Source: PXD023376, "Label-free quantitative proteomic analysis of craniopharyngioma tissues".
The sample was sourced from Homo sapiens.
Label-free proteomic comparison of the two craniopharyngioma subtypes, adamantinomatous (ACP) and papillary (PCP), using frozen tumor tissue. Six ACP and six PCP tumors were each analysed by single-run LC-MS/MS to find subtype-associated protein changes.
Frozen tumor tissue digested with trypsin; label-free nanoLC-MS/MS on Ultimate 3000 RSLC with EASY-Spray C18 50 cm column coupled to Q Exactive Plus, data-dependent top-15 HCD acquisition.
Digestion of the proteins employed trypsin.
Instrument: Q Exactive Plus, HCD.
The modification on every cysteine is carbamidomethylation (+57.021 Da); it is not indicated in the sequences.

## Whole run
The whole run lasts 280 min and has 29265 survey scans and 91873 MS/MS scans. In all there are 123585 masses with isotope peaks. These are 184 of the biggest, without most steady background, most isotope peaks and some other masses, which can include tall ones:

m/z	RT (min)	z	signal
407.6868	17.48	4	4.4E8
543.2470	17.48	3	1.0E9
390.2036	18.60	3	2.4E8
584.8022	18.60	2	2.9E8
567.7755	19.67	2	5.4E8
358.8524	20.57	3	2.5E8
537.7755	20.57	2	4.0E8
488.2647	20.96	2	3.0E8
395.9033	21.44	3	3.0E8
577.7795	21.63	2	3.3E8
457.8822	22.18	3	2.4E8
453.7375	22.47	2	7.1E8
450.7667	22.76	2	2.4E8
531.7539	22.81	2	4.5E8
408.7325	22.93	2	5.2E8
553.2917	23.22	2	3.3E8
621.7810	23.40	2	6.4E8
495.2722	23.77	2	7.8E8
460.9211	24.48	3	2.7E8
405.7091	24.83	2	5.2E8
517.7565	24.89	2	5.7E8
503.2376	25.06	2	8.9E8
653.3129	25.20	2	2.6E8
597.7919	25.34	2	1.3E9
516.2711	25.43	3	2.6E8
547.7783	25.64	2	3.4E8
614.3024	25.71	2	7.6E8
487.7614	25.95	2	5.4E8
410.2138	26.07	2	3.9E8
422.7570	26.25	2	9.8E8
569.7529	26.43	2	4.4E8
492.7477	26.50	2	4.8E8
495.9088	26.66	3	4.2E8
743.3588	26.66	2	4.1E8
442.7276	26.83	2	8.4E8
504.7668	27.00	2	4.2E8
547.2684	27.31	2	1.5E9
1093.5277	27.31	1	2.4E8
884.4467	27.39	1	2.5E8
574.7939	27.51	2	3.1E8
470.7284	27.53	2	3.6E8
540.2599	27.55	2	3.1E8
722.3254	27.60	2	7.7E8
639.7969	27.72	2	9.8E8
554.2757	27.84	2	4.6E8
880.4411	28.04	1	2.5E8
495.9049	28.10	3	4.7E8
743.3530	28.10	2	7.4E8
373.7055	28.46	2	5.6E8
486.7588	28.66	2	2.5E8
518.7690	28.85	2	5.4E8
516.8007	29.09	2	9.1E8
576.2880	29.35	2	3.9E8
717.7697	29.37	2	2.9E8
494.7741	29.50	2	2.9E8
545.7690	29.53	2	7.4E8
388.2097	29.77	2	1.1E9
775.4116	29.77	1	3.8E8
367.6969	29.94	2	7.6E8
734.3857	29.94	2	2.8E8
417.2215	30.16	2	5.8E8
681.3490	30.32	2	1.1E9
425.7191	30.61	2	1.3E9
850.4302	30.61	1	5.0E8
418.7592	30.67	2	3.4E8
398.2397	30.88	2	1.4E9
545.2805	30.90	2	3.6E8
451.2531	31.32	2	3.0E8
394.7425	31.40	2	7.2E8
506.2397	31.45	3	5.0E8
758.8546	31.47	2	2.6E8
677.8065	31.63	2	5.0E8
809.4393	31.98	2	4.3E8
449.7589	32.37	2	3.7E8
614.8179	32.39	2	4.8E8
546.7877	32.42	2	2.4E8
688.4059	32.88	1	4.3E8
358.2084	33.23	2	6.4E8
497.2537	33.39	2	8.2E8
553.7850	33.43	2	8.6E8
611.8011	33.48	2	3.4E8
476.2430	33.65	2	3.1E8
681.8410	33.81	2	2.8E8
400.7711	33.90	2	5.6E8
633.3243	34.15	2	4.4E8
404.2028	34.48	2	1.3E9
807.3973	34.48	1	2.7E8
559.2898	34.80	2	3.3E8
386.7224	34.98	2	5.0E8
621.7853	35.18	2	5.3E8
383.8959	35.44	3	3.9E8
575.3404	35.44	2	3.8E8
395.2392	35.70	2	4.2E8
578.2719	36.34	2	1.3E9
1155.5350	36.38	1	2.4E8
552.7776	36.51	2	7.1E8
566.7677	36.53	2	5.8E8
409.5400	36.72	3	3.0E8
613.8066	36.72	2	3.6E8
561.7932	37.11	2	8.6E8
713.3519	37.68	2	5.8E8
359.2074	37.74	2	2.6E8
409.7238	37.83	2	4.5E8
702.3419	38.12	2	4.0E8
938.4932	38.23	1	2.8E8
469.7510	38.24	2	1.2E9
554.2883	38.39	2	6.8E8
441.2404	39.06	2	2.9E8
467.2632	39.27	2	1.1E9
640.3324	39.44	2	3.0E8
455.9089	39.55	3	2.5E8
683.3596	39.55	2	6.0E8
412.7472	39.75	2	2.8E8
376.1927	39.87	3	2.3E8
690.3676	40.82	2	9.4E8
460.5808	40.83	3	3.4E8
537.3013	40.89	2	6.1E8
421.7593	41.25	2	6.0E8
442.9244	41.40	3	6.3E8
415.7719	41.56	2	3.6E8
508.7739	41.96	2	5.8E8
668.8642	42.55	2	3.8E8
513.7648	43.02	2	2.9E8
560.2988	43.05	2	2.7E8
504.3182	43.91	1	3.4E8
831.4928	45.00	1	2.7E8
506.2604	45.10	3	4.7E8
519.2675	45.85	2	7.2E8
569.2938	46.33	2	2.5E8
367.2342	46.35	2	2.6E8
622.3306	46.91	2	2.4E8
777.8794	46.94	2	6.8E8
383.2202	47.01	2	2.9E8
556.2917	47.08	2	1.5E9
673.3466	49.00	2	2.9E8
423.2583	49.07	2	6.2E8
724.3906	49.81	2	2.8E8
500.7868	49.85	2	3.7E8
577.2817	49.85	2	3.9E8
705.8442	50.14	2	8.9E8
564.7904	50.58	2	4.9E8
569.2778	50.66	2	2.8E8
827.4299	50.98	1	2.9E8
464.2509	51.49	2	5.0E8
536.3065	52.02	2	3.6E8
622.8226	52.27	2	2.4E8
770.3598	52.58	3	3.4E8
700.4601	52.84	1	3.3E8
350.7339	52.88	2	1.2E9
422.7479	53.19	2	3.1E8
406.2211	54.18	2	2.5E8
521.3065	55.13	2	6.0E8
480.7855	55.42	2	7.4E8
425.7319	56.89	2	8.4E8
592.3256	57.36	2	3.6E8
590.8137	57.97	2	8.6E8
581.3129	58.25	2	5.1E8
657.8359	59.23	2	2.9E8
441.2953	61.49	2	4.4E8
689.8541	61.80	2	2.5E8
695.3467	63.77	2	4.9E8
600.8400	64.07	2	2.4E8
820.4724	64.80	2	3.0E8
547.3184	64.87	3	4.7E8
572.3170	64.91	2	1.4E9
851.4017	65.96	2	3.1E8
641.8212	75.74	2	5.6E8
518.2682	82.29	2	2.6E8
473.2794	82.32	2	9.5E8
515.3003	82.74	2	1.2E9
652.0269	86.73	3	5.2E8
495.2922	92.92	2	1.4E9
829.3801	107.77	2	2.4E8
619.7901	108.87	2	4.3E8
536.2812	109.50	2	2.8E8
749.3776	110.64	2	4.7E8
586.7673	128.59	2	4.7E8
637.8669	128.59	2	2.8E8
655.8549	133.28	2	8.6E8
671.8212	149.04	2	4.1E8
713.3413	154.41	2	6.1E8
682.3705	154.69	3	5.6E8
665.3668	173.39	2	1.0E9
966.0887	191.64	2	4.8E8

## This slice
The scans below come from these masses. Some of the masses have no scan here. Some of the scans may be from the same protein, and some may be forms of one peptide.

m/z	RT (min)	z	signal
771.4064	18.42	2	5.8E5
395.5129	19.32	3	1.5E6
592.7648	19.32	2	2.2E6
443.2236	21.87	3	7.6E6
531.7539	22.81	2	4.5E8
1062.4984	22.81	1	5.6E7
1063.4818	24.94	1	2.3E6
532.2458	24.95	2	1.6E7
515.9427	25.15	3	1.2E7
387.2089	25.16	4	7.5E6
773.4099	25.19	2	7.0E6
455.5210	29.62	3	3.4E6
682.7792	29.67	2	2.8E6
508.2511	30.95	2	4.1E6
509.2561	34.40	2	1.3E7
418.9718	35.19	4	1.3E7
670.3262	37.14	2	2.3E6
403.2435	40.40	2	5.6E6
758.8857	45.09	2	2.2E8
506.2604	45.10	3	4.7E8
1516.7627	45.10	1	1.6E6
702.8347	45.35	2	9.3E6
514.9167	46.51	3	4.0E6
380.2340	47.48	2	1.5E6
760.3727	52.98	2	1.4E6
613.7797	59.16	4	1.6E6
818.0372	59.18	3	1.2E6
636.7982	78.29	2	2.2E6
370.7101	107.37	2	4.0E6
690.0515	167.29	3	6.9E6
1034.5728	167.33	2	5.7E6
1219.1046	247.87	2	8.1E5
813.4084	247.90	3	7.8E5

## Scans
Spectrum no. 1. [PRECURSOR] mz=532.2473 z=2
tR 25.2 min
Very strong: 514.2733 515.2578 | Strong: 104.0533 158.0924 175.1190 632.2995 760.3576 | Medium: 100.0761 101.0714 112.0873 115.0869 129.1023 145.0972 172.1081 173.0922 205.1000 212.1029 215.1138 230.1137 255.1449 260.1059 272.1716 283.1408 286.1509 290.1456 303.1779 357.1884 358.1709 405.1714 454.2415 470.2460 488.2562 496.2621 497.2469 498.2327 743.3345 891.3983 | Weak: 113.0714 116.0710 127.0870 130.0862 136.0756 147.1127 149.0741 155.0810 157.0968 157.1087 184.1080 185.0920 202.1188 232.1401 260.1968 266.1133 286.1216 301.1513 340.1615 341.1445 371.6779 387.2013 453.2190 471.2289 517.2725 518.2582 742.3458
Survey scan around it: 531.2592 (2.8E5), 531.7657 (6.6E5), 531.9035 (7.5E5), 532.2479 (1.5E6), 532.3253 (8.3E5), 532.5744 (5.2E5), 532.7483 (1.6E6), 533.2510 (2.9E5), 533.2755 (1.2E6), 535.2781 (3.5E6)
Interpretation: ATMQNLN[+0.9840]DR (98%)
From: Keratin, type I cytoskeletal 17 (KRT17, Q04695) (or a close relative)
Annotation:
imm. Q: 101.0714
imm. M: 104.0533
imm. R-NH3: 112.0873
a2: 145.0972
b2-H2O: 155.0810
y1-H2O: 157.1087
y1-NH3: 158.0924
b2: 173.0922
y1: 175.1190
b3-H2O: 286.1216
y2: 290.1456
y6-H2O^2: 371.6779
y3: 405.1714
y4: 518.2582
y5: 632.2995
y6-H2O: 742.3458
y6-NH3: 743.3345
y6: 760.3576
y7: 891.3983

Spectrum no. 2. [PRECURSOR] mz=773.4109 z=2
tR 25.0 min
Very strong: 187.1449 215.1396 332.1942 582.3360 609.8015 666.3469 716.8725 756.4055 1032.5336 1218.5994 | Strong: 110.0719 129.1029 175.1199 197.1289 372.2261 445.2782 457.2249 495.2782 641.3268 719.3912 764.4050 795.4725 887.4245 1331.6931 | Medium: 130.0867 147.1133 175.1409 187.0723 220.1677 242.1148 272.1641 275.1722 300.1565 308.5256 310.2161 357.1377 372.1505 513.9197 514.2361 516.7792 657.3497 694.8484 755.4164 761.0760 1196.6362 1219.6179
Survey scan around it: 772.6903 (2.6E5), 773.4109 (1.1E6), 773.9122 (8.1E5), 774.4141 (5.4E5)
Interpretation: LTIGEGQQHHLGGAK (99%)
From: Fibrinogen gamma chain (FGG, P02679)
Annotation:
imm. H: 110.0719
y1-H2O: 129.1029
y1-NH3: 130.0867
y1: 147.1133
internal GE: 187.0723
a2: 187.1449
b2-H2O: 197.1289
b2: 215.1396
y3: 275.1722
internal IGE: 300.1565
b3-H2O: 310.2161
y4: 332.1942
internal GEGQ: 372.1505
y5: 445.2782
y10^2: 516.7792
y6: 582.3360
y12^2: 609.8015
y13-H2O^2: 657.3497
y13^2: 666.3469
y14^2: 716.8725
y7: 719.3912
precursor-H2O^2: 764.4050
y10: 1032.5336
b11-H2O: 1196.6362
y12: 1218.5994
y13: 1331.6931

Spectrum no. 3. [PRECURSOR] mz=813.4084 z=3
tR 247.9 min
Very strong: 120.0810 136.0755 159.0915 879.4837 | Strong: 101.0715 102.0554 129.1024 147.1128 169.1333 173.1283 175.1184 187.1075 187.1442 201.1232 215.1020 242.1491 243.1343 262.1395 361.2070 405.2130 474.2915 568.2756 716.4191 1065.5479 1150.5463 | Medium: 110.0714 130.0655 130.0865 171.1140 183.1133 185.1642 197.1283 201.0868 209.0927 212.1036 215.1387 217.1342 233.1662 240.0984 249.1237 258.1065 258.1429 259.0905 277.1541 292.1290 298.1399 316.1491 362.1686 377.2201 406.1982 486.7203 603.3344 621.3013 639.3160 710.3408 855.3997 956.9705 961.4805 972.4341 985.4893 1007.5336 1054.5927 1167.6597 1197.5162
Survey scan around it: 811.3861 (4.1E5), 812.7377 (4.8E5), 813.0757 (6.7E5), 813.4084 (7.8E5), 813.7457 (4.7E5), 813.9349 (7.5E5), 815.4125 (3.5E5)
Interpretation: EPPVYAAGSLEEQWYLEIVDK at M+2 (90%)
From: Zinc finger protein 512 (ZNF512, Q96ME7)
Annotation:
imm. Q: 101.0715
a1: 102.0554
y1-H2O: 129.1024
y1-NH3: 130.0865
imm. Y: 136.0755
y1: 147.1128
imm. W: 159.0915
internal PV-CO: 169.1333
internal SL-CO: 173.1283
internal SL-H2O: 183.1133
internal VD-CO: 187.1075
internal PV: 197.1283
internal SL: 201.1232
b2-H2O: 209.0927
internal VD: 215.1020
internal LE-CO: 215.1387
internal EQ-H2O: 240.0984
internal LE: 243.1343
internal EQ: 258.1065
internal GSL: 258.1429
internal EE: 259.0905
y2: 262.1395
internal YL: 277.1541
y3: 361.2070
b4-H2O: 405.2130
internal YLE: 406.1982
y4: 474.2915
b5-H2O: 568.2756
y5: 603.3344
b6-H2O: 639.3160
y6: 716.4191
y7: 879.4837
b10: 985.4893

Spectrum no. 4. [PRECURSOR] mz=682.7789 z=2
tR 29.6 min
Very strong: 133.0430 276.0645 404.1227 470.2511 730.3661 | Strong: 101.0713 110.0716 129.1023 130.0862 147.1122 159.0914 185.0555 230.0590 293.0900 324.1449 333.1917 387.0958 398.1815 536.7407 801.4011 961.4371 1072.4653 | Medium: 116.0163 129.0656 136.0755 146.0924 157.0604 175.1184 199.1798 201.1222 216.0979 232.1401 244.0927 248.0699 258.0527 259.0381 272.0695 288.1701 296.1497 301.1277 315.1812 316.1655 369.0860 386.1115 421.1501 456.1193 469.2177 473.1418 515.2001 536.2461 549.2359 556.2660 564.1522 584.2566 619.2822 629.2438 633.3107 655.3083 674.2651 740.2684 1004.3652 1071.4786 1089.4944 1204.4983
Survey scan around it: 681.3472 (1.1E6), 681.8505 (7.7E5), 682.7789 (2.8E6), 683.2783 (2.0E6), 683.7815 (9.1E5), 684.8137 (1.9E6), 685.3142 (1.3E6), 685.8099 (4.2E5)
Interpretation: CDQCAPYHWK (99%)
From: Laminin subunit beta-3 (LAMB3, Q13751)
Annotation:
imm. Q: 101.0713
imm. H: 110.0716
y1-H2O: 129.1023
y1-NH3: 130.0862
a1: 133.0430
imm. Y: 136.0755
y1: 147.1122
imm. W: 159.0914
internal DQ-CO: 216.0979
internal DQ: 244.0927
a2: 248.0699
b2-H2O: 258.0527
b2: 276.0645
internal HW-CO: 296.1497
internal YH: 301.1277
y2-H2O: 315.1812
y2-NH3: 316.1655
internal HW: 324.1449
y2: 333.1917
b3-H2O: 386.1115
b3-NH3: 387.0958
internal PYH: 398.1815
b3: 404.1227
internal APYH: 469.2177
y3: 470.2511
y8-NH3^2: 536.7407
b4: 564.1522
internal PYHW: 584.2566
y4: 633.3107
precursor-NH3^2: 674.2651
y5: 730.3661
y6: 801.4011
y7: 961.4371
y8-NH3: 1072.4653
y8: 1089.4944

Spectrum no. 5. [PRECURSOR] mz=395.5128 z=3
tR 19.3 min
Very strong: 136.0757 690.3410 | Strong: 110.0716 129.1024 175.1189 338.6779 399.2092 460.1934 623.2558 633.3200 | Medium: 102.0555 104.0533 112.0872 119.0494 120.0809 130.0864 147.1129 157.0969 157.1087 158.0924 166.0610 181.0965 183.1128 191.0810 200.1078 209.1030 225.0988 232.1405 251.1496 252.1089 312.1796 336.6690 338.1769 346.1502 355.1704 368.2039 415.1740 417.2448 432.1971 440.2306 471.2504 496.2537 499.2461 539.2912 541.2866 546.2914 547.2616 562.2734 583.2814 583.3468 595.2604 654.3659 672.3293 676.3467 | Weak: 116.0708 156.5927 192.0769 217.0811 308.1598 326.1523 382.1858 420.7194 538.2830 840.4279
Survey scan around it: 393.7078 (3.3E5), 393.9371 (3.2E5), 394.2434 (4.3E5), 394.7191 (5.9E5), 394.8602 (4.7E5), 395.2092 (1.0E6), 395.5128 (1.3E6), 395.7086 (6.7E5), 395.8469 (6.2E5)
Interpretation: [-17.0265]-QPHNYYSHR (99%)
From: Laminin subunit beta-3 (LAMB3, Q13751)
Annotation:
imm. H: 110.0716
imm. R-NH3: 112.0872
imm. Y: 136.0757
y2^2: 156.5927
y1-H2O: 157.1087
y1-NH3: 158.0924
y1: 175.1189
a2: 181.0965
b2-H2O: 191.0810
y3^2: 200.1078
internal SH: 225.0988
internal HN: 252.1089
y2: 312.1796
y7^3: 326.1523
b3: 346.1502
y3-NH3: 382.1858
y3: 399.2092
internal HNY: 415.1740
a4: 432.1971
b4: 460.1934
y4: 562.2734
a5: 595.2604
b5: 623.2558

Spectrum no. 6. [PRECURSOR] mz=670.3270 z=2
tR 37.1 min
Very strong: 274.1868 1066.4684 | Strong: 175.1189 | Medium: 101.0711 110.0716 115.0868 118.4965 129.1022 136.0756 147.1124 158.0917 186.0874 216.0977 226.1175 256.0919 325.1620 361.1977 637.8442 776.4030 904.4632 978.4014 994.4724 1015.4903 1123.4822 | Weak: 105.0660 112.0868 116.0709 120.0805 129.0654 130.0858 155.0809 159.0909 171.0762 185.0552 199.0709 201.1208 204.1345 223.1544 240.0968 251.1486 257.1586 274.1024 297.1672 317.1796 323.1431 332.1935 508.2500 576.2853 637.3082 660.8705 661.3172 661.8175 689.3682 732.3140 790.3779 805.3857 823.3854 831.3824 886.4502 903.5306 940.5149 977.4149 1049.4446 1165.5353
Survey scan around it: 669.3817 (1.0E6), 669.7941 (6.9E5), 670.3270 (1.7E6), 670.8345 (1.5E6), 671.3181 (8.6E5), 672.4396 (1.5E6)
Interpretation: [-17.0265]-QGRPQSWQDVR (99%)
From: Laminin subunit beta-3 (LAMB3, Q13751)
Annotation:
imm. Q: 101.0711
imm. R-NH3: 112.0868
y1-NH3: 158.0917
imm. W: 159.0909
y1: 175.1189
internal QS: 216.0977
internal PQ: 226.1175
y2-NH3: 257.1586
y2: 274.1868
a3: 297.1672
b3: 325.1620
y8^2: 508.2500
b6: 637.3082
precursor-H2O^2: 661.3172
precursor-NH3^2: 661.8175
y6: 790.3779
b7: 823.3854
y8: 1015.4903
b9-NH3: 1049.4446
b9: 1066.4684
b10: 1165.5353

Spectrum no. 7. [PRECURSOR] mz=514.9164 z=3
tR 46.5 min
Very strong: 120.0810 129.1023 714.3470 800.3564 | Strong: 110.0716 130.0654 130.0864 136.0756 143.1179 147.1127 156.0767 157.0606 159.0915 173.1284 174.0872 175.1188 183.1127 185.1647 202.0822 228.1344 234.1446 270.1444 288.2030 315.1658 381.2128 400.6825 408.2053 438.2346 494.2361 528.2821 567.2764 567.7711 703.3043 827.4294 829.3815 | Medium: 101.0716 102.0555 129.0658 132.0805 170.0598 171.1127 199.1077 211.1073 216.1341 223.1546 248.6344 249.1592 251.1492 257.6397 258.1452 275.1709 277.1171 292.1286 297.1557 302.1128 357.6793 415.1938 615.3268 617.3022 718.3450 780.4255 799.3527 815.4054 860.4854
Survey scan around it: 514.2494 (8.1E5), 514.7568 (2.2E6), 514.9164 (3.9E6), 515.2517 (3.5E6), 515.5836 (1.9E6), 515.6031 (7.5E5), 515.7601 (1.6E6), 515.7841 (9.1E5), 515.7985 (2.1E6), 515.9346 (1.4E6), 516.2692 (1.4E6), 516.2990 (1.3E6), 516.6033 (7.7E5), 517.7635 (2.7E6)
Interpretation: NRKDAEDWFFSK (99%)
From: Keratin, type I cytoskeletal 17 (KRT17, Q04695) (or a close relative)
Annotation:
imm. E: 102.0555
imm. F: 120.0810
y1-H2O: 129.1023
y1-NH3: 130.0864
y1: 147.1127
imm. W: 159.0915
y2-H2O: 216.1341
y2: 234.1446
b4-H2O^2: 248.6344
b4^2: 257.6397
b6^2: 357.6793
y3: 381.2128
b7^2: 415.1938
y4: 528.2821
b6: 714.3470
b7: 829.3815
Likely also present: NSLFEYQK/2 at m/z 514.76, with b2 202.0822, y2 275.1709, b3 315.1658, y3 438.2346, y4 567.2764, y6 827.4294

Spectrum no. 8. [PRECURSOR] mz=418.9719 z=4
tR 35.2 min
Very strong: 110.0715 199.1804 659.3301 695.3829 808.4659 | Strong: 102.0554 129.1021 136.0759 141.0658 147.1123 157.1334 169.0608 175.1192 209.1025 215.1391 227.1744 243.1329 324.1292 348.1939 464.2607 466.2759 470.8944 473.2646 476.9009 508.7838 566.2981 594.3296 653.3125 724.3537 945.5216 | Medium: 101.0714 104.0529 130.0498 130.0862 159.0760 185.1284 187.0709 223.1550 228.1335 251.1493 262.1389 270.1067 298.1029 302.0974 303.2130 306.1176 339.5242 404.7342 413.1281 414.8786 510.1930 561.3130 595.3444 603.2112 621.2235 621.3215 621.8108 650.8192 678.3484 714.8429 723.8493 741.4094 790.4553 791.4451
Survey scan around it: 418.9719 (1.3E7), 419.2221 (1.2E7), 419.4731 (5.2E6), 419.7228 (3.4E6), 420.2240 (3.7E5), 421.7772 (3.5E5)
Interpretation: LLEGEDAHLTQYK[+27.9949]K (80%)
From: Keratin, type I cytoskeletal 17 (KRT17, Q04695) (or a close relative), if the peptide is right
Annotation:
imm. Q: 101.0714
imm. E: 102.0554
imm. H: 110.0715
y1-H2O: 129.1021
y1-NH3: 130.0862
imm. Y: 136.0759
y1: 147.1123
internal EG-CO: 159.0760
internal EG-H2O: 169.0608
internal EG: 187.0709
a2: 199.1804
internal LT: 215.1391
b2: 227.1744
y8^3: 339.5242
y5^2: 348.1939
y6^2: 404.7342
y7-H2O^2: 464.2607
y7^2: 473.2646
y8^2: 508.7838
y9^2: 566.2981
y4: 594.3296
y10-H2O^2: 621.8108
y11-NH3^2: 650.8192
y11^2: 659.3301
y5-NH3: 678.3484
y5: 695.3829
y12-H2O^2: 714.8429
y12^2: 723.8493
y6-H2O: 790.4553
y6: 808.4659
y7: 945.5216

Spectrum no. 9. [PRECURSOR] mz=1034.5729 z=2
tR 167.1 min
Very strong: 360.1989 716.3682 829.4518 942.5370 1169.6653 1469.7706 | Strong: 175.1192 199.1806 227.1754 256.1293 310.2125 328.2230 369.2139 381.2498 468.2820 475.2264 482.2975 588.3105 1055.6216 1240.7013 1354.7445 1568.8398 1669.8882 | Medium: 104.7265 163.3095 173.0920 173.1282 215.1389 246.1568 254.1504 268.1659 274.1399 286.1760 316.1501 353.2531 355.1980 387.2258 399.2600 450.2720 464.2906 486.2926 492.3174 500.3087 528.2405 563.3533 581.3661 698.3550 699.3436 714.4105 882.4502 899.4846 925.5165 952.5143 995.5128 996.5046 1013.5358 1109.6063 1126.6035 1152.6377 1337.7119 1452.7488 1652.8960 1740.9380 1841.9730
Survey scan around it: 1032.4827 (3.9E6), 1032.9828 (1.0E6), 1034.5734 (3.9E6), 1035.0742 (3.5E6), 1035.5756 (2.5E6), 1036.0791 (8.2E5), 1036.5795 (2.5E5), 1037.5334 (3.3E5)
Interpretation: ILTATVDNANILLQIDNAR (99%)
From: Keratin, type I cytoskeletal 17 (KRT17, Q04695) (or a close relative)
Annotation:
internal TA: 173.0920
y1: 175.1192
a2: 199.1806
internal LT: 215.1389
b2: 227.1754
y2: 246.1568
internal TAT-H2O: 256.1293
internal LTA-H2O: 268.1659
internal TAT: 274.1399
internal LTA: 286.1760
b3-H2O: 310.2125
internal TVD: 316.1501
b3: 328.2230
y3: 360.1989
b4-H2O: 381.2498
internal LTAT: 387.2258
b4: 399.2600
y4: 475.2264
b5-H2O: 482.2975
b5: 500.3087
b6-H2O: 581.3661
y5: 588.3105
y6-H2O: 698.3550
y6-NH3: 699.3436
b7: 714.4105
y6: 716.3682
y7: 829.4518
b9-NH3: 882.4502
b9: 899.4846
y8-NH3: 925.5165
y8: 942.5370
b10-H2O: 995.5128
b10-NH3: 996.5046
b10: 1013.5358
y9: 1055.6216
b11: 1126.6035
y10-NH3: 1152.6377
y10: 1169.6653
y11: 1240.7013
y12-NH3: 1337.7119
y12: 1354.7445
y13-NH3: 1452.7488
y13: 1469.7706
y14: 1568.8398
y15: 1669.8882
y16: 1740.9380
y17: 1841.9730

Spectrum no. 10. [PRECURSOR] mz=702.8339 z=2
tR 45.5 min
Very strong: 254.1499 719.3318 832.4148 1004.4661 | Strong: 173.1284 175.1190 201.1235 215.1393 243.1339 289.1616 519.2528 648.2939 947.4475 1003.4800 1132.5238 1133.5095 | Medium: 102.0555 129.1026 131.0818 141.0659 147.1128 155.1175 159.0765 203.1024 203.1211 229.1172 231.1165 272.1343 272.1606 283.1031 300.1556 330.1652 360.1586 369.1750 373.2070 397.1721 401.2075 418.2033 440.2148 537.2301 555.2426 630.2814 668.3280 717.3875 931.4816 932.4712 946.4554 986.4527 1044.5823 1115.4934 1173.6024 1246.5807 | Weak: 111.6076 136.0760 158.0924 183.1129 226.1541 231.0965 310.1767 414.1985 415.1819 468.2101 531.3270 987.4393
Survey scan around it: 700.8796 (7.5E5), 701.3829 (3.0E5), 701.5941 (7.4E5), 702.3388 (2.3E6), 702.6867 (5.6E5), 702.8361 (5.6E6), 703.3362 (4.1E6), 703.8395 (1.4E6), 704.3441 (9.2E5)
Interpretation: ASLEGN[+0.9840]LAETENR (99%)
From: Keratin, type I cytoskeletal 17 (KRT17, Q04695) (or a close relative)
Annotation:
imm. E: 102.0555
a2: 131.0818
b2-H2O: 141.0659
y1-NH3: 158.0924
b2: 159.0765
internal SL-CO: 173.1284
y1: 175.1190
internal SL-H2O: 183.1129
internal SL: 201.1235
internal ET-CO: 203.1024
internal LE-CO: 215.1393
internal N[+0.9840]L: 229.1172
internal ET: 231.0965
internal LE: 243.1339
b3-H2O: 254.1499
y2-NH3: 272.1343
b3: 272.1606
y2: 289.1616
internal LEG: 300.1556
internal SLE: 330.1652
a4: 373.2070
b4: 401.2075
internal LEGN[+0.9840]: 415.1819
y3: 418.2033
b5-H2O: 440.2148
y4: 519.2528
b6-H2O: 555.2426
y5-H2O: 630.2814
y5: 648.2939
b7-H2O: 668.3280
y6: 719.3318
y7: 832.4148
y8: 947.4475
y9-H2O: 986.4527
y9-NH3: 987.4393
y9: 1004.4661
y10-H2O: 1115.4934
y10: 1133.5095
y11: 1246.5807

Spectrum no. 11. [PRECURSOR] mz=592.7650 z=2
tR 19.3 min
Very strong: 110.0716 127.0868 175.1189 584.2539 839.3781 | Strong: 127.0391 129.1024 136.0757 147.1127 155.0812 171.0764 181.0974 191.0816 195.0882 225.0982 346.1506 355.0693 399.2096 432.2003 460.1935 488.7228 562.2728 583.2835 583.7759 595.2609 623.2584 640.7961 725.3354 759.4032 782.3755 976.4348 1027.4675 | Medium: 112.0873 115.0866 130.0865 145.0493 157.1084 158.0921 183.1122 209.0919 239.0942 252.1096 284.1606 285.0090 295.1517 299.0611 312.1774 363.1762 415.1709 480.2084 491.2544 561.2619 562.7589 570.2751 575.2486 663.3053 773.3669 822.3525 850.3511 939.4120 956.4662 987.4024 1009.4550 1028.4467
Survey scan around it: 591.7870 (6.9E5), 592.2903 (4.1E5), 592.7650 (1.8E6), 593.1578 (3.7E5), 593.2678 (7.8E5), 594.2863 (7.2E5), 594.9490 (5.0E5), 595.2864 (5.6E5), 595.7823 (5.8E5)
The same neutral mass as scan 5, in a different charge state and at about the same time. Recurring here: that scan's b3, b4, b5, y1, y2, y3 and y4.
Interpretation: [-17.0265]-QPHNYYSHR (99%)
From: Laminin subunit beta-3 (LAMB3, Q13751)
Annotation:
imm. H: 110.0716
imm. R-NH3: 112.0873
imm. Y: 136.0757
y1-H2O: 157.1084
y1-NH3: 158.0921
y1: 175.1189
a2: 181.0974
b2-H2O: 191.0816
b2: 209.0919
internal SH: 225.0982
internal HN: 252.1096
y2-NH3: 295.1517
y2: 312.1774
b3: 346.1506
y3: 399.2096
internal HNY: 415.1709
a4: 432.2003
b4: 460.1935
y7-NH3^2: 480.2084
y7^2: 488.7228
y4: 562.2728
precursor-NH3^2: 584.2539
a5: 595.2609
b5: 623.2584
y5: 725.3354
y6-NH3: 822.3525
y6: 839.3781
y7: 976.4348

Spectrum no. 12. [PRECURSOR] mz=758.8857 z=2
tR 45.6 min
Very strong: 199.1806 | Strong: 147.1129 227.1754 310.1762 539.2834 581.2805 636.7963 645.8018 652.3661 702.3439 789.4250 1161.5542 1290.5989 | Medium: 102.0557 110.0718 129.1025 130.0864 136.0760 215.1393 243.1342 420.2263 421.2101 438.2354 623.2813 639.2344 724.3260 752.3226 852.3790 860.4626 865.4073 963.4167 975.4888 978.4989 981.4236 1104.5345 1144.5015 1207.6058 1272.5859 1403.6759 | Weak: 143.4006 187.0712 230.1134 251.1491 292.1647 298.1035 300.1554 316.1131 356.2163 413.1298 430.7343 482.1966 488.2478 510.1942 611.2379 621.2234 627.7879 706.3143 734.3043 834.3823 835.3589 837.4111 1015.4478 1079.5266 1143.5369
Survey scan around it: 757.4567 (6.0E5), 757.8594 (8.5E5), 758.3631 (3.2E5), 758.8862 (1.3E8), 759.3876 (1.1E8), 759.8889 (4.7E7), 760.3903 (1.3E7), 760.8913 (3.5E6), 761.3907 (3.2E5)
Interpretation: LLEGEDAHLTQYK (99%)
From: Keratin, type I cytoskeletal 17 (KRT17, Q04695) (or a close relative)
Annotation:
imm. E: 102.0557
imm. H: 110.0718
y1-H2O: 129.1025
y1-NH3: 130.0864
imm. Y: 136.0760
y1: 147.1129
internal EG: 187.0712
a2: 199.1806
internal LT: 215.1393
b2: 227.1754
internal TQ: 230.1134
internal LE: 243.1342
internal HL: 251.1491
y2-H2O: 292.1647
internal EGE-H2O: 298.1035
internal LEG: 300.1554
y2: 310.1762
internal EGE: 316.1131
b3: 356.2163
y3-H2O: 420.2263
y3-NH3: 421.2101
y7^2: 430.7343
y3: 438.2354
y8^2: 488.2478
y4: 539.2834
y10^2: 581.2805
y11-H2O^2: 636.7963
y11^2: 645.8018
y5: 652.3661
y12^2: 702.3439
y6: 789.4250
a8: 837.4111
y7: 860.4626
b8: 865.4073
y8: 975.4888
y9: 1104.5345
y10-H2O: 1143.5369
y10: 1161.5542
b11: 1207.6058
y11-H2O: 1272.5859
y11: 1290.5989
y12: 1403.6759

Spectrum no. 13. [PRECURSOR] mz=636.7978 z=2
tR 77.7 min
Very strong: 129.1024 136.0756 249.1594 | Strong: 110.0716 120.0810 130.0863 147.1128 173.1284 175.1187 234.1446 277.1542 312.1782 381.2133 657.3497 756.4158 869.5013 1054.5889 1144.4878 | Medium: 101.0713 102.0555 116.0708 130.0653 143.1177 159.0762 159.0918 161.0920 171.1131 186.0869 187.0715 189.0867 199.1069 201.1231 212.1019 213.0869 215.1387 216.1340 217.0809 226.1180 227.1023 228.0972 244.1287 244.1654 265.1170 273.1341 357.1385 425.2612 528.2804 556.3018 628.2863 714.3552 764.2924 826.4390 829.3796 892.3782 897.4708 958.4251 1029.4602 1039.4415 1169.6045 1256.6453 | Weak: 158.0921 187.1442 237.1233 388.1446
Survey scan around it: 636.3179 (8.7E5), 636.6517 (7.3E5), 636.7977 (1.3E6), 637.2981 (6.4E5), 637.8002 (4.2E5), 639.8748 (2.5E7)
Compared with scan 7, the neutral mass is about 270.15 Da lighter. Shared peaks include scan 7's y1, y2, y3 and y4.
Interpretation: KDAEDWFFSK (99%)
From: Keratin, type I cytoskeletal 17 (KRT17, Q04695) (or a close relative)
Annotation:
imm. E: 102.0555
imm. F: 120.0810
y1-H2O: 129.1024
y1-NH3: 130.0863
y1: 147.1128
imm. W: 159.0918
a2: 216.1340
b2-H2O: 226.1180
b2-NH3: 227.1023
y2: 234.1446
b2: 244.1287
y3: 381.2133
y4: 528.2804
precursor-NH3^2: 628.2863
y5: 714.3552
y6: 829.3796
b7: 892.3782
y7: 958.4251
y8: 1029.4602
b8: 1039.4415
y9: 1144.4878

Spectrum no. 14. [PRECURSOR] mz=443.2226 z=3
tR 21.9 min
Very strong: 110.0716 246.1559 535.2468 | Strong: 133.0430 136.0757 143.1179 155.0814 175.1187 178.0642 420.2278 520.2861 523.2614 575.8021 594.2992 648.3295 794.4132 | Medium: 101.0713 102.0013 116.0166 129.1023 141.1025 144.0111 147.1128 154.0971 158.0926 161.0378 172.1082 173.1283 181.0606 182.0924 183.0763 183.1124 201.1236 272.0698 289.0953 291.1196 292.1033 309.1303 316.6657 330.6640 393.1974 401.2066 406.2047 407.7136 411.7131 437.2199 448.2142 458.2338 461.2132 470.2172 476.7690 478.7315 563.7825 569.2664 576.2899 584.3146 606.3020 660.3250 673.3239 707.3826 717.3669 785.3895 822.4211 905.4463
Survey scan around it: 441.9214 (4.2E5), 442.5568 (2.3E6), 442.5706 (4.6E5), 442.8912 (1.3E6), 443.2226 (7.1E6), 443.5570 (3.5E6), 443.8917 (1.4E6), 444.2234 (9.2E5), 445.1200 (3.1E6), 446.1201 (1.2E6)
Interpretation: CQSLPQRPN[+0.9840]AR (99%)
From: Laminin subunit beta-3 (LAMB3, Q13751)
Annotation:
imm. Q: 101.0713
a1: 133.0430
y1-NH3: 158.0926
y1: 175.1187
y2: 246.1559
b2-NH3: 272.0698
b2: 289.0953
y7-NH3^2: 411.7131
y7^2: 420.2278
precursor-H2O^3: 437.2199
y4: 458.2338
y8^2: 476.7690
y9^2: 520.2861
y10-NH3^2: 575.8021
y10^2: 584.3146
internal PQRPN[+0.9840]: 594.2992
y7-NH3: 822.4211

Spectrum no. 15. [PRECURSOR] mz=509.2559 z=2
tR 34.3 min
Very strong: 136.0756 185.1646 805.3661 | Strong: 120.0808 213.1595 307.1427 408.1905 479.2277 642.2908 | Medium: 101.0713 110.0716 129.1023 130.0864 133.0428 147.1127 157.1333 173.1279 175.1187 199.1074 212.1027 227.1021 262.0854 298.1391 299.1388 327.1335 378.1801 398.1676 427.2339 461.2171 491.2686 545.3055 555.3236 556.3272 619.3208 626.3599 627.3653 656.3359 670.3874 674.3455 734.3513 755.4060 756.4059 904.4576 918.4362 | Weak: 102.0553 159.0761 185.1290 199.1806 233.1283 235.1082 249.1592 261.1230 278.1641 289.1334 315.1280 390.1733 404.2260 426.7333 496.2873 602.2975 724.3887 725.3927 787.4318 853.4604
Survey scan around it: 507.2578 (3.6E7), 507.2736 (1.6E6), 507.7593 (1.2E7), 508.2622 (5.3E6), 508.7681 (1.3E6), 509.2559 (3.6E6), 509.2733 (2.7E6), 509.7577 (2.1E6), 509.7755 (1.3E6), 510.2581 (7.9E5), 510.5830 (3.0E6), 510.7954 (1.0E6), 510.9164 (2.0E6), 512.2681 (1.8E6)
Interpretation: VLYYATCK (99%)
From: Laminin subunit beta-3 (LAMB3, Q13751)
Annotation:
y1-H2O: 129.1023
y1-NH3: 130.0864
imm. C(cam): 133.0428
imm. Y: 136.0756
y1: 147.1127
a2: 185.1646
b2: 213.1595
internal YA: 235.1082
internal TC: 262.0854
y2-H2O: 289.1334
internal YY-CO: 299.1388
y2: 307.1427
internal YY: 327.1335
internal YYA: 398.1676
y3: 408.1905
y4-H2O: 461.2171
y4: 479.2277
y5: 642.2908
y7: 918.4362

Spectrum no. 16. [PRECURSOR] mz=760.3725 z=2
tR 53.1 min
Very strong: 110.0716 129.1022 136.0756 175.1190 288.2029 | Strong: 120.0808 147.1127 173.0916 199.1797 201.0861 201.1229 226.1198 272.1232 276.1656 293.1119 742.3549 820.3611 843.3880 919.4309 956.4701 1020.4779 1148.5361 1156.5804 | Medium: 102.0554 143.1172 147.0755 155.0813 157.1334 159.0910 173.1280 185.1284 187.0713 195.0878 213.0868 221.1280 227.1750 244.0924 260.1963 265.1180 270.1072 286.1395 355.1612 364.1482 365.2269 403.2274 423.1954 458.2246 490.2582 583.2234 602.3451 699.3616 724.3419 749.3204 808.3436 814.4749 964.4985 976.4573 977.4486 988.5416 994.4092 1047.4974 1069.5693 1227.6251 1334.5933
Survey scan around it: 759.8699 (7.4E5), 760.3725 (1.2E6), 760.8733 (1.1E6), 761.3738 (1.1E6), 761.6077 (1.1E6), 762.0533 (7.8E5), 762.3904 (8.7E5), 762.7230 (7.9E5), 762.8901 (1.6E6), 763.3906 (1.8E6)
Interpretation: YEASILTHDSS[+27.9949]IR (80%) / YEASILTHDS[+27.9949]SIR (5%)
The peaks do not settle the modification site.
From: Fibrinogen gamma chain (FGG, P02679)
Annotation (first sequence):
imm. E: 102.0554
imm. H: 110.0716
imm. Y: 136.0756
y1: 175.1190
a2: 265.1180
y2: 288.2029
b2: 293.1119
b3: 364.1482
y3: 403.2274
b8^2: 458.2246
y4: 490.2582
y6-H2O: 724.3419
y6: 742.3549
y7: 843.3880
y8: 956.4701
y9: 1069.5693
y10: 1156.5804
y11: 1227.6251

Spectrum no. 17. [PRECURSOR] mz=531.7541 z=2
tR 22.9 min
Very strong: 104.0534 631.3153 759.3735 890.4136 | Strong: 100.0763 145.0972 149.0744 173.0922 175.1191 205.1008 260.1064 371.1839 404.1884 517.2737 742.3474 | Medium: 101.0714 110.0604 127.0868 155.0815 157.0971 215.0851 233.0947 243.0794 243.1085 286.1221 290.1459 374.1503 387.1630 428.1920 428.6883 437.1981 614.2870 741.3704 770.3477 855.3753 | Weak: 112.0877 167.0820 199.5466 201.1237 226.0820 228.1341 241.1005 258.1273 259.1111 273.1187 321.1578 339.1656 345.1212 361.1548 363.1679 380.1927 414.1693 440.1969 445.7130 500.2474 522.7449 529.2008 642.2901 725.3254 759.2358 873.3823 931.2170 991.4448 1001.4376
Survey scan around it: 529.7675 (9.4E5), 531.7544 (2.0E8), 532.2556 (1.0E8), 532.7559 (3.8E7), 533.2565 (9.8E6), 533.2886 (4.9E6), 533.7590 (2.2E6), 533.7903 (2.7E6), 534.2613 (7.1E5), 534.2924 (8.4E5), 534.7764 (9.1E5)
Compared with scan 1, the neutral mass is about 0.99 Da lighter. The peaks in common include scan 1's b2, y1 and y2. Shifted by that mass: scan 1's y3 to 404.1884, y4 to 517.2737, y5 to 631.3153, y6 to 759.3735, y7 to 890.4136.
Interpretation: ATMQNLNDR (99%)
From: Keratin, type I cytoskeletal 17 (KRT17, Q04695) (or a close relative)
Annotation:
imm. Q: 101.0714
imm. M: 104.0534
imm. R-NH3: 112.0877
a2: 145.0972
b2-H2O: 155.0815
b2: 173.0922
y1: 175.1191
internal TM-CO: 205.1008
internal TM-H2O: 215.0851
internal NL: 228.1341
internal TM: 233.0947
internal QN: 243.1085
internal MQ: 260.1064
y2-NH3: 273.1187
b3-H2O: 286.1221
y2: 290.1459
internal TMQ: 361.1548
y6-H2O^2: 371.1839
internal MQN: 374.1503
y6^2: 380.1927
y3-NH3: 387.1630
y3: 404.1884
y7-NH3^2: 437.1981
y7^2: 445.7130
y4-NH3: 500.2474
y4: 517.2737
precursor-H2O^2: 522.7449
y5-NH3: 614.2870
y5: 631.3153
b6-NH3: 642.2901
y6-H2O: 741.3704
y6-NH3: 742.3474
y6: 759.3735
y7-NH3: 873.3823
y7: 890.4136

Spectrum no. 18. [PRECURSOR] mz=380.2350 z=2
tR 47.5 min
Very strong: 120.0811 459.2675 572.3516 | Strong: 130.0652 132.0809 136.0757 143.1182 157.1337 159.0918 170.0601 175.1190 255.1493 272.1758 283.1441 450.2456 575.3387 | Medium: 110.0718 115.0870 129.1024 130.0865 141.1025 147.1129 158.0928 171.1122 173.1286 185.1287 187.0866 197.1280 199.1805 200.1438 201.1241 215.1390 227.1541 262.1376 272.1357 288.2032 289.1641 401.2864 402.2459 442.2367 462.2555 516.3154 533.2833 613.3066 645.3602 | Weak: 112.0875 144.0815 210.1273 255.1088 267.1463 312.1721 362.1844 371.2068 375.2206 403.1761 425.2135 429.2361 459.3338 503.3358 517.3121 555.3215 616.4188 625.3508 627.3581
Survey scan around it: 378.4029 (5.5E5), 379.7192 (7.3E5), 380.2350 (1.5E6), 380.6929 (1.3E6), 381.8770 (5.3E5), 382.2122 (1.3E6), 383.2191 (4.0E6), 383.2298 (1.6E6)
Interpretation: AILSLDK (90%)
From: Solute carrier family 23 member 2 (SLC23A2, Q9UGH3)
Annotation:
y1-H2O: 129.1024
y1-NH3: 130.0865
y1: 147.1129
a2: 157.1337
b2: 185.1287
y2: 262.1376
y3: 375.2206
y4: 462.2555
y5: 575.3387

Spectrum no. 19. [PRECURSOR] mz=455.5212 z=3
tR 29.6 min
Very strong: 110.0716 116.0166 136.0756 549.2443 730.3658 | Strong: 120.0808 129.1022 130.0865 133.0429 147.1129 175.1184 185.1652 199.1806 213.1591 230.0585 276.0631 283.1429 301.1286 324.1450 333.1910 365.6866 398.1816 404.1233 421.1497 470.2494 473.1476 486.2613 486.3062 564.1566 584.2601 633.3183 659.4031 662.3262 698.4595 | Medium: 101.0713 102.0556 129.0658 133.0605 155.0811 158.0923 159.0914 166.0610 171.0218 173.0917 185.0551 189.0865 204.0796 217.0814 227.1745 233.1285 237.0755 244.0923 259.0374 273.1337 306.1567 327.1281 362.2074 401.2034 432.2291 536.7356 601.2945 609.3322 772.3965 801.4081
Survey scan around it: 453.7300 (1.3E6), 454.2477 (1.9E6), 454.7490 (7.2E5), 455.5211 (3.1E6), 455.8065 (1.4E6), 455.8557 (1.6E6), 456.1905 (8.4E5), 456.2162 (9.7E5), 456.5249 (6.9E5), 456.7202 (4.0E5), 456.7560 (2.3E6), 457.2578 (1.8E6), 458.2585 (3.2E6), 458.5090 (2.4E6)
Same neutral mass as scan 4, in a different charge state and at about the same time. The peaks in common include that scan's b3, b4, y1, y2, y3, y4, y5 and y6.
Interpretation: CDQCAPYHWK (99%)
From: Laminin subunit beta-3 (LAMB3, Q13751)
Annotation:
imm. Q: 101.0713
imm. H: 110.0716
y1-H2O: 129.1022
y1-NH3: 130.0865
a1: 133.0429
imm. Y: 136.0756
y1: 147.1129
imm. W: 159.0914
b2: 276.0631
y2: 333.1910
y5^2: 365.6866
internal PYH: 398.1816
y6^2: 401.2034
b3: 404.1233
y3: 470.2494
y8-NH3^2: 536.7356
b4: 564.1566
internal PYHW: 584.2601
y4: 633.3183
y5: 730.3658
y6: 801.4081

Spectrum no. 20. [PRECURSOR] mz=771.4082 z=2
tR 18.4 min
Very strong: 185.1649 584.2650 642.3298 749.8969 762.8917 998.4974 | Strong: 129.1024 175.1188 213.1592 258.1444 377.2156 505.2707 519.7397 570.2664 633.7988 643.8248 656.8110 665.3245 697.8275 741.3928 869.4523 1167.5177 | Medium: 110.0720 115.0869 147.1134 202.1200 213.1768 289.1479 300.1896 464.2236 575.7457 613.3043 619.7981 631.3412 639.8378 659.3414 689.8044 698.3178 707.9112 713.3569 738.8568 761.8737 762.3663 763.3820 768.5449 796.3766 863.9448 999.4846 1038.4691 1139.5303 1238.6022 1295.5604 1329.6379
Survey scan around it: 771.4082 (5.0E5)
Interpretation: VISSREQ[+0.9840]VHQTTR (70%) / VISSREQVHQTTR at M+1 (20%)
The 1 Da shift has two readings: isotope or deamidation.
From: Keratin, type I cytoskeletal 17 (KRT17, Q04695) (or a close relative)
Annotation (first sequence):
imm. H: 110.0720
y1: 175.1188
a2: 185.1649
b2: 213.1592
b3: 300.1896
y3: 377.2156
y4: 505.2707
y10-NH3^2: 613.3043
y5: 642.3298
y11-NH3^2: 656.8110
y11^2: 665.3245
y12-NH3^2: 713.3569
y6: 741.3928
precursor-NH3^2: 762.8917
y8: 999.4846
y11: 1329.6379

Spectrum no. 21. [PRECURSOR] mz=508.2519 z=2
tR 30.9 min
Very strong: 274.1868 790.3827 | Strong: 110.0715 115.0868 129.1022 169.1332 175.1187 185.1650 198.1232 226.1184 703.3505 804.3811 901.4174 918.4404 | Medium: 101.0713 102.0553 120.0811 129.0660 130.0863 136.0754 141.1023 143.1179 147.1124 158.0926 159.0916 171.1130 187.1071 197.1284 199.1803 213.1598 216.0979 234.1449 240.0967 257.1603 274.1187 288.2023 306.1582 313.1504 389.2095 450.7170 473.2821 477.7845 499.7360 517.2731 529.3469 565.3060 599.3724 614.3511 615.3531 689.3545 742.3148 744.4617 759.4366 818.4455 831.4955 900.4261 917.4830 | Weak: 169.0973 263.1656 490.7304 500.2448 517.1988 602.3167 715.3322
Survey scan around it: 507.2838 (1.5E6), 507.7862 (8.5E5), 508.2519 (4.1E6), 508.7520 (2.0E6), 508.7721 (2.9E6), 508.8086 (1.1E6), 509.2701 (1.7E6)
Against scan 6, the neutral mass is about 324.15 Da lighter. Recurring here: scan 6's y1, y2 and y6. Moved by the same mass: scan 6's b6 to 313.1504 (b3 here), b9 to 742.3148 (b6 here).
Interpretation: PQSWQDVR (99%)
From: Laminin subunit beta-3 (LAMB3, Q13751)
Annotation:
imm. Q: 101.0713
y1-NH3: 158.0926
imm. W: 159.0916
y1: 175.1187
a2: 198.1232
internal QS: 216.0979
b2: 226.1184
y2-NH3: 257.1603
internal SW: 274.1187
y2: 274.1868
b3: 313.1504
y3: 389.2095
y7-H2O^2: 450.7170
precursor-NH3^2: 499.7360
y4-NH3: 500.2448
y4: 517.2731
y5: 703.3505
b6: 742.3148
y6: 790.3827
y7-H2O: 900.4261
y7-NH3: 901.4174
y7: 918.4404

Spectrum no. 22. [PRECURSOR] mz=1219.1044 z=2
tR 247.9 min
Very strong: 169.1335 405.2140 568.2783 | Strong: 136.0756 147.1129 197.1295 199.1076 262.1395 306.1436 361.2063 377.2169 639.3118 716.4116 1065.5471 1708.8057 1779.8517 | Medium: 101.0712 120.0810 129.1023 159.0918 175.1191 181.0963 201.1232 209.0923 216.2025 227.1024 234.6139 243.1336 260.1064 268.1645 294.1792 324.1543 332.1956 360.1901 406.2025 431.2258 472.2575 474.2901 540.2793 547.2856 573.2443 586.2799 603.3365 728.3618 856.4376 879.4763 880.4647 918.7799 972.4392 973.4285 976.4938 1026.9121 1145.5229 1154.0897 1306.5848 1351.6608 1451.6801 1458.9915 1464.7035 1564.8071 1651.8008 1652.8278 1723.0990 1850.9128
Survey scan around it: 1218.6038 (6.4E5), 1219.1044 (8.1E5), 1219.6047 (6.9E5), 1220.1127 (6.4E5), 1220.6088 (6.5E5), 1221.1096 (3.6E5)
Interpretation: EPPVYAAGSLEEQWYLEIVDK at M+1 (99%)
From: Zinc finger protein 512 (ZNF512, Q96ME7)
Annotation:
imm. Q: 101.0712
y1-H2O: 129.1023
imm. Y: 136.0756
y1: 147.1129
imm. W: 159.0918
internal PV-CO: 169.1335
internal PV: 197.1295
a2: 199.1076
internal SL: 201.1232
b2-H2O: 209.0923
b2: 227.1024
internal LE: 243.1336
y2: 262.1395
internal PPV: 294.1792
b3-H2O: 306.1436
b3: 324.1543
internal PVY: 360.1901
y3: 361.2063
b4-H2O: 405.2140
internal PVYA: 431.2258
y4: 474.2901
b5-H2O: 568.2783
b5: 586.2799
y5: 603.3365
b6-H2O: 639.3118
y6: 716.4116
b7: 728.3618
y7: 879.4763
y8: 1065.5471
y20^2: 1154.0897
y11: 1451.6801
y12: 1564.8071
y13: 1651.8008
y15: 1779.8517
y16: 1850.9128

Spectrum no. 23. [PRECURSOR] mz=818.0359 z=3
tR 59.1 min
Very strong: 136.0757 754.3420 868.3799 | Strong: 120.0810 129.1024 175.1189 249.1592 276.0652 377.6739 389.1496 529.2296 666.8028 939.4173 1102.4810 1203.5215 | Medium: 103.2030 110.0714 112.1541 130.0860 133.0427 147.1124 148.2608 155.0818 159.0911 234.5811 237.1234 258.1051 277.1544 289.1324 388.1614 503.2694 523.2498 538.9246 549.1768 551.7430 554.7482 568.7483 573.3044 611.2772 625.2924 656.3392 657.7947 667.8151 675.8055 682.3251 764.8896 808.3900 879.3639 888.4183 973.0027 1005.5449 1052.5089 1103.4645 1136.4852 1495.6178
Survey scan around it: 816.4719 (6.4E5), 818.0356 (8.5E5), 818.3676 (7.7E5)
Interpretation: CDLCKPGFTGLTYANPQGCHR (99%)
From: Laminin subunit beta-3 (LAMB3, Q13751)
Annotation:
imm. H: 110.0714
imm. F: 120.0810
a1: 133.0427
imm. Y: 136.0757
internal PG: 155.0818
y1: 175.1189
b2: 276.0652
internal CK: 289.1324
y6^2: 377.6739
b3: 389.1496
y4: 529.2296
b4: 549.1768
y9^2: 551.7430
b10^2: 568.7483
internal PGFTGL: 573.3044
b11^2: 625.2924
b12-H2O^2: 666.8028
b12^2: 675.8055
y6: 754.3420
y7: 868.3799
y16^2: 888.4183
y8: 939.4173
y9: 1102.4810
b10: 1136.4852
y10: 1203.5215

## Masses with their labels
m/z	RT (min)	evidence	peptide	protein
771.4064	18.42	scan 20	VISSREQ[+0.9840]VHQTTR (uncertain)	KRT17 (or a close relative)
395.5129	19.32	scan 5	[-17.0265]-QPHNYYSHR	LAMB3
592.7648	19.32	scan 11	[-17.0265]-QPHNYYSHR	LAMB3
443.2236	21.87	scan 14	CQSLPQRPN[+0.9840]AR	LAMB3
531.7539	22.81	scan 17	ATMQNLNDR	KRT17 (or a close relative)
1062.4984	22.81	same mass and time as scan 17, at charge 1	ATMQNLNDR	KRT17 (or a close relative)
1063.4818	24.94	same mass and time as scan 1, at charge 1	ATMQNLN[+0.9840]DR	KRT17 (or a close relative)
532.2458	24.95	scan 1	ATMQNLN[+0.9840]DR	KRT17 (or a close relative)
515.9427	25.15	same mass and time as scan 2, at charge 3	LTIGEGQQHHLGGAK	FGG
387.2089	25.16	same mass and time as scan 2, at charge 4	LTIGEGQQHHLGGAK	FGG
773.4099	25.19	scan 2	LTIGEGQQHHLGGAK	FGG
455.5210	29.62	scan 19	CDQCAPYHWK	LAMB3
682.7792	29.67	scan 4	CDQCAPYHWK	LAMB3
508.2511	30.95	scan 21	PQSWQDVR	LAMB3
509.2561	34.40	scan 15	VLYYATCK	LAMB3
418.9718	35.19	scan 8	LLEGEDAHLTQYK[+27.9949]K (uncertain)	KRT17 (or a close relative), if the peptide is right
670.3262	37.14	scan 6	[-17.0265]-QGRPQSWQDVR	LAMB3
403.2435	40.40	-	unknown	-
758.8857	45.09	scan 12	LLEGEDAHLTQYK	KRT17 (or a close relative)
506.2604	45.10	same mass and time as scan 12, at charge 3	LLEGEDAHLTQYK	KRT17 (or a close relative)
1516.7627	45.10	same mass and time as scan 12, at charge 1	LLEGEDAHLTQYK	KRT17 (or a close relative)
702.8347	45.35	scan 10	ASLEGN[+0.9840]LAETENR	KRT17 (or a close relative)
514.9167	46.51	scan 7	NRKDAEDWFFSK	KRT17 (or a close relative)
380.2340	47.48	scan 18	AILSLDK	SLC23A2
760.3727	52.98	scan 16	YEASILTHDSS[+27.9949]IR (site uncertain)	FGG
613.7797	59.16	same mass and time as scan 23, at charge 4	CDLCKPGFTGLTYANPQGCHR	LAMB3
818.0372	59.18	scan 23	CDLCKPGFTGLTYANPQGCHR	LAMB3
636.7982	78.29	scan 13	KDAEDWFFSK	KRT17 (or a close relative)
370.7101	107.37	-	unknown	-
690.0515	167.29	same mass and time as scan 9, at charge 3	ILTATVDNANILLQIDNAR	KRT17 (or a close relative)
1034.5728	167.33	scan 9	ILTATVDNANILLQIDNAR	KRT17 (or a close relative)
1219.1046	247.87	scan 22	EPPVYAAGSLEEQWYLEIVDK at M+1	ZNF512
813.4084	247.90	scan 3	EPPVYAAGSLEEQWYLEIVDK at M+2	ZNF512

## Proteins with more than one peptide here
- Scans 1, 7, 9, 10, 12, 13, 17 and 20: 7 peptides of Keratin, type I cytoskeletal 17 (KRT17, Q04695). These scans cover residues 86-94, 145-163, 267-278, 322-334, 387-399 and 420-432 of its 432 residues. 1 of the peptides could also come from a close relative. Scan 8 may belong here too.
- Scans 2 and 16: 2 peptides of Fibrinogen gamma chain (FGG, P02679). These scans cover residues 122-134 and 418-432 of its 453 residues.
- Scans 4, 5, 6, 11, 14, 15, 19, 21 and 23: 7 peptides of Laminin subunit beta-3 (LAMB3, Q13751). These scans cover residues 73-81, 162-183, 410-430, 462-471 and 1165-1172 of its 1172 residues.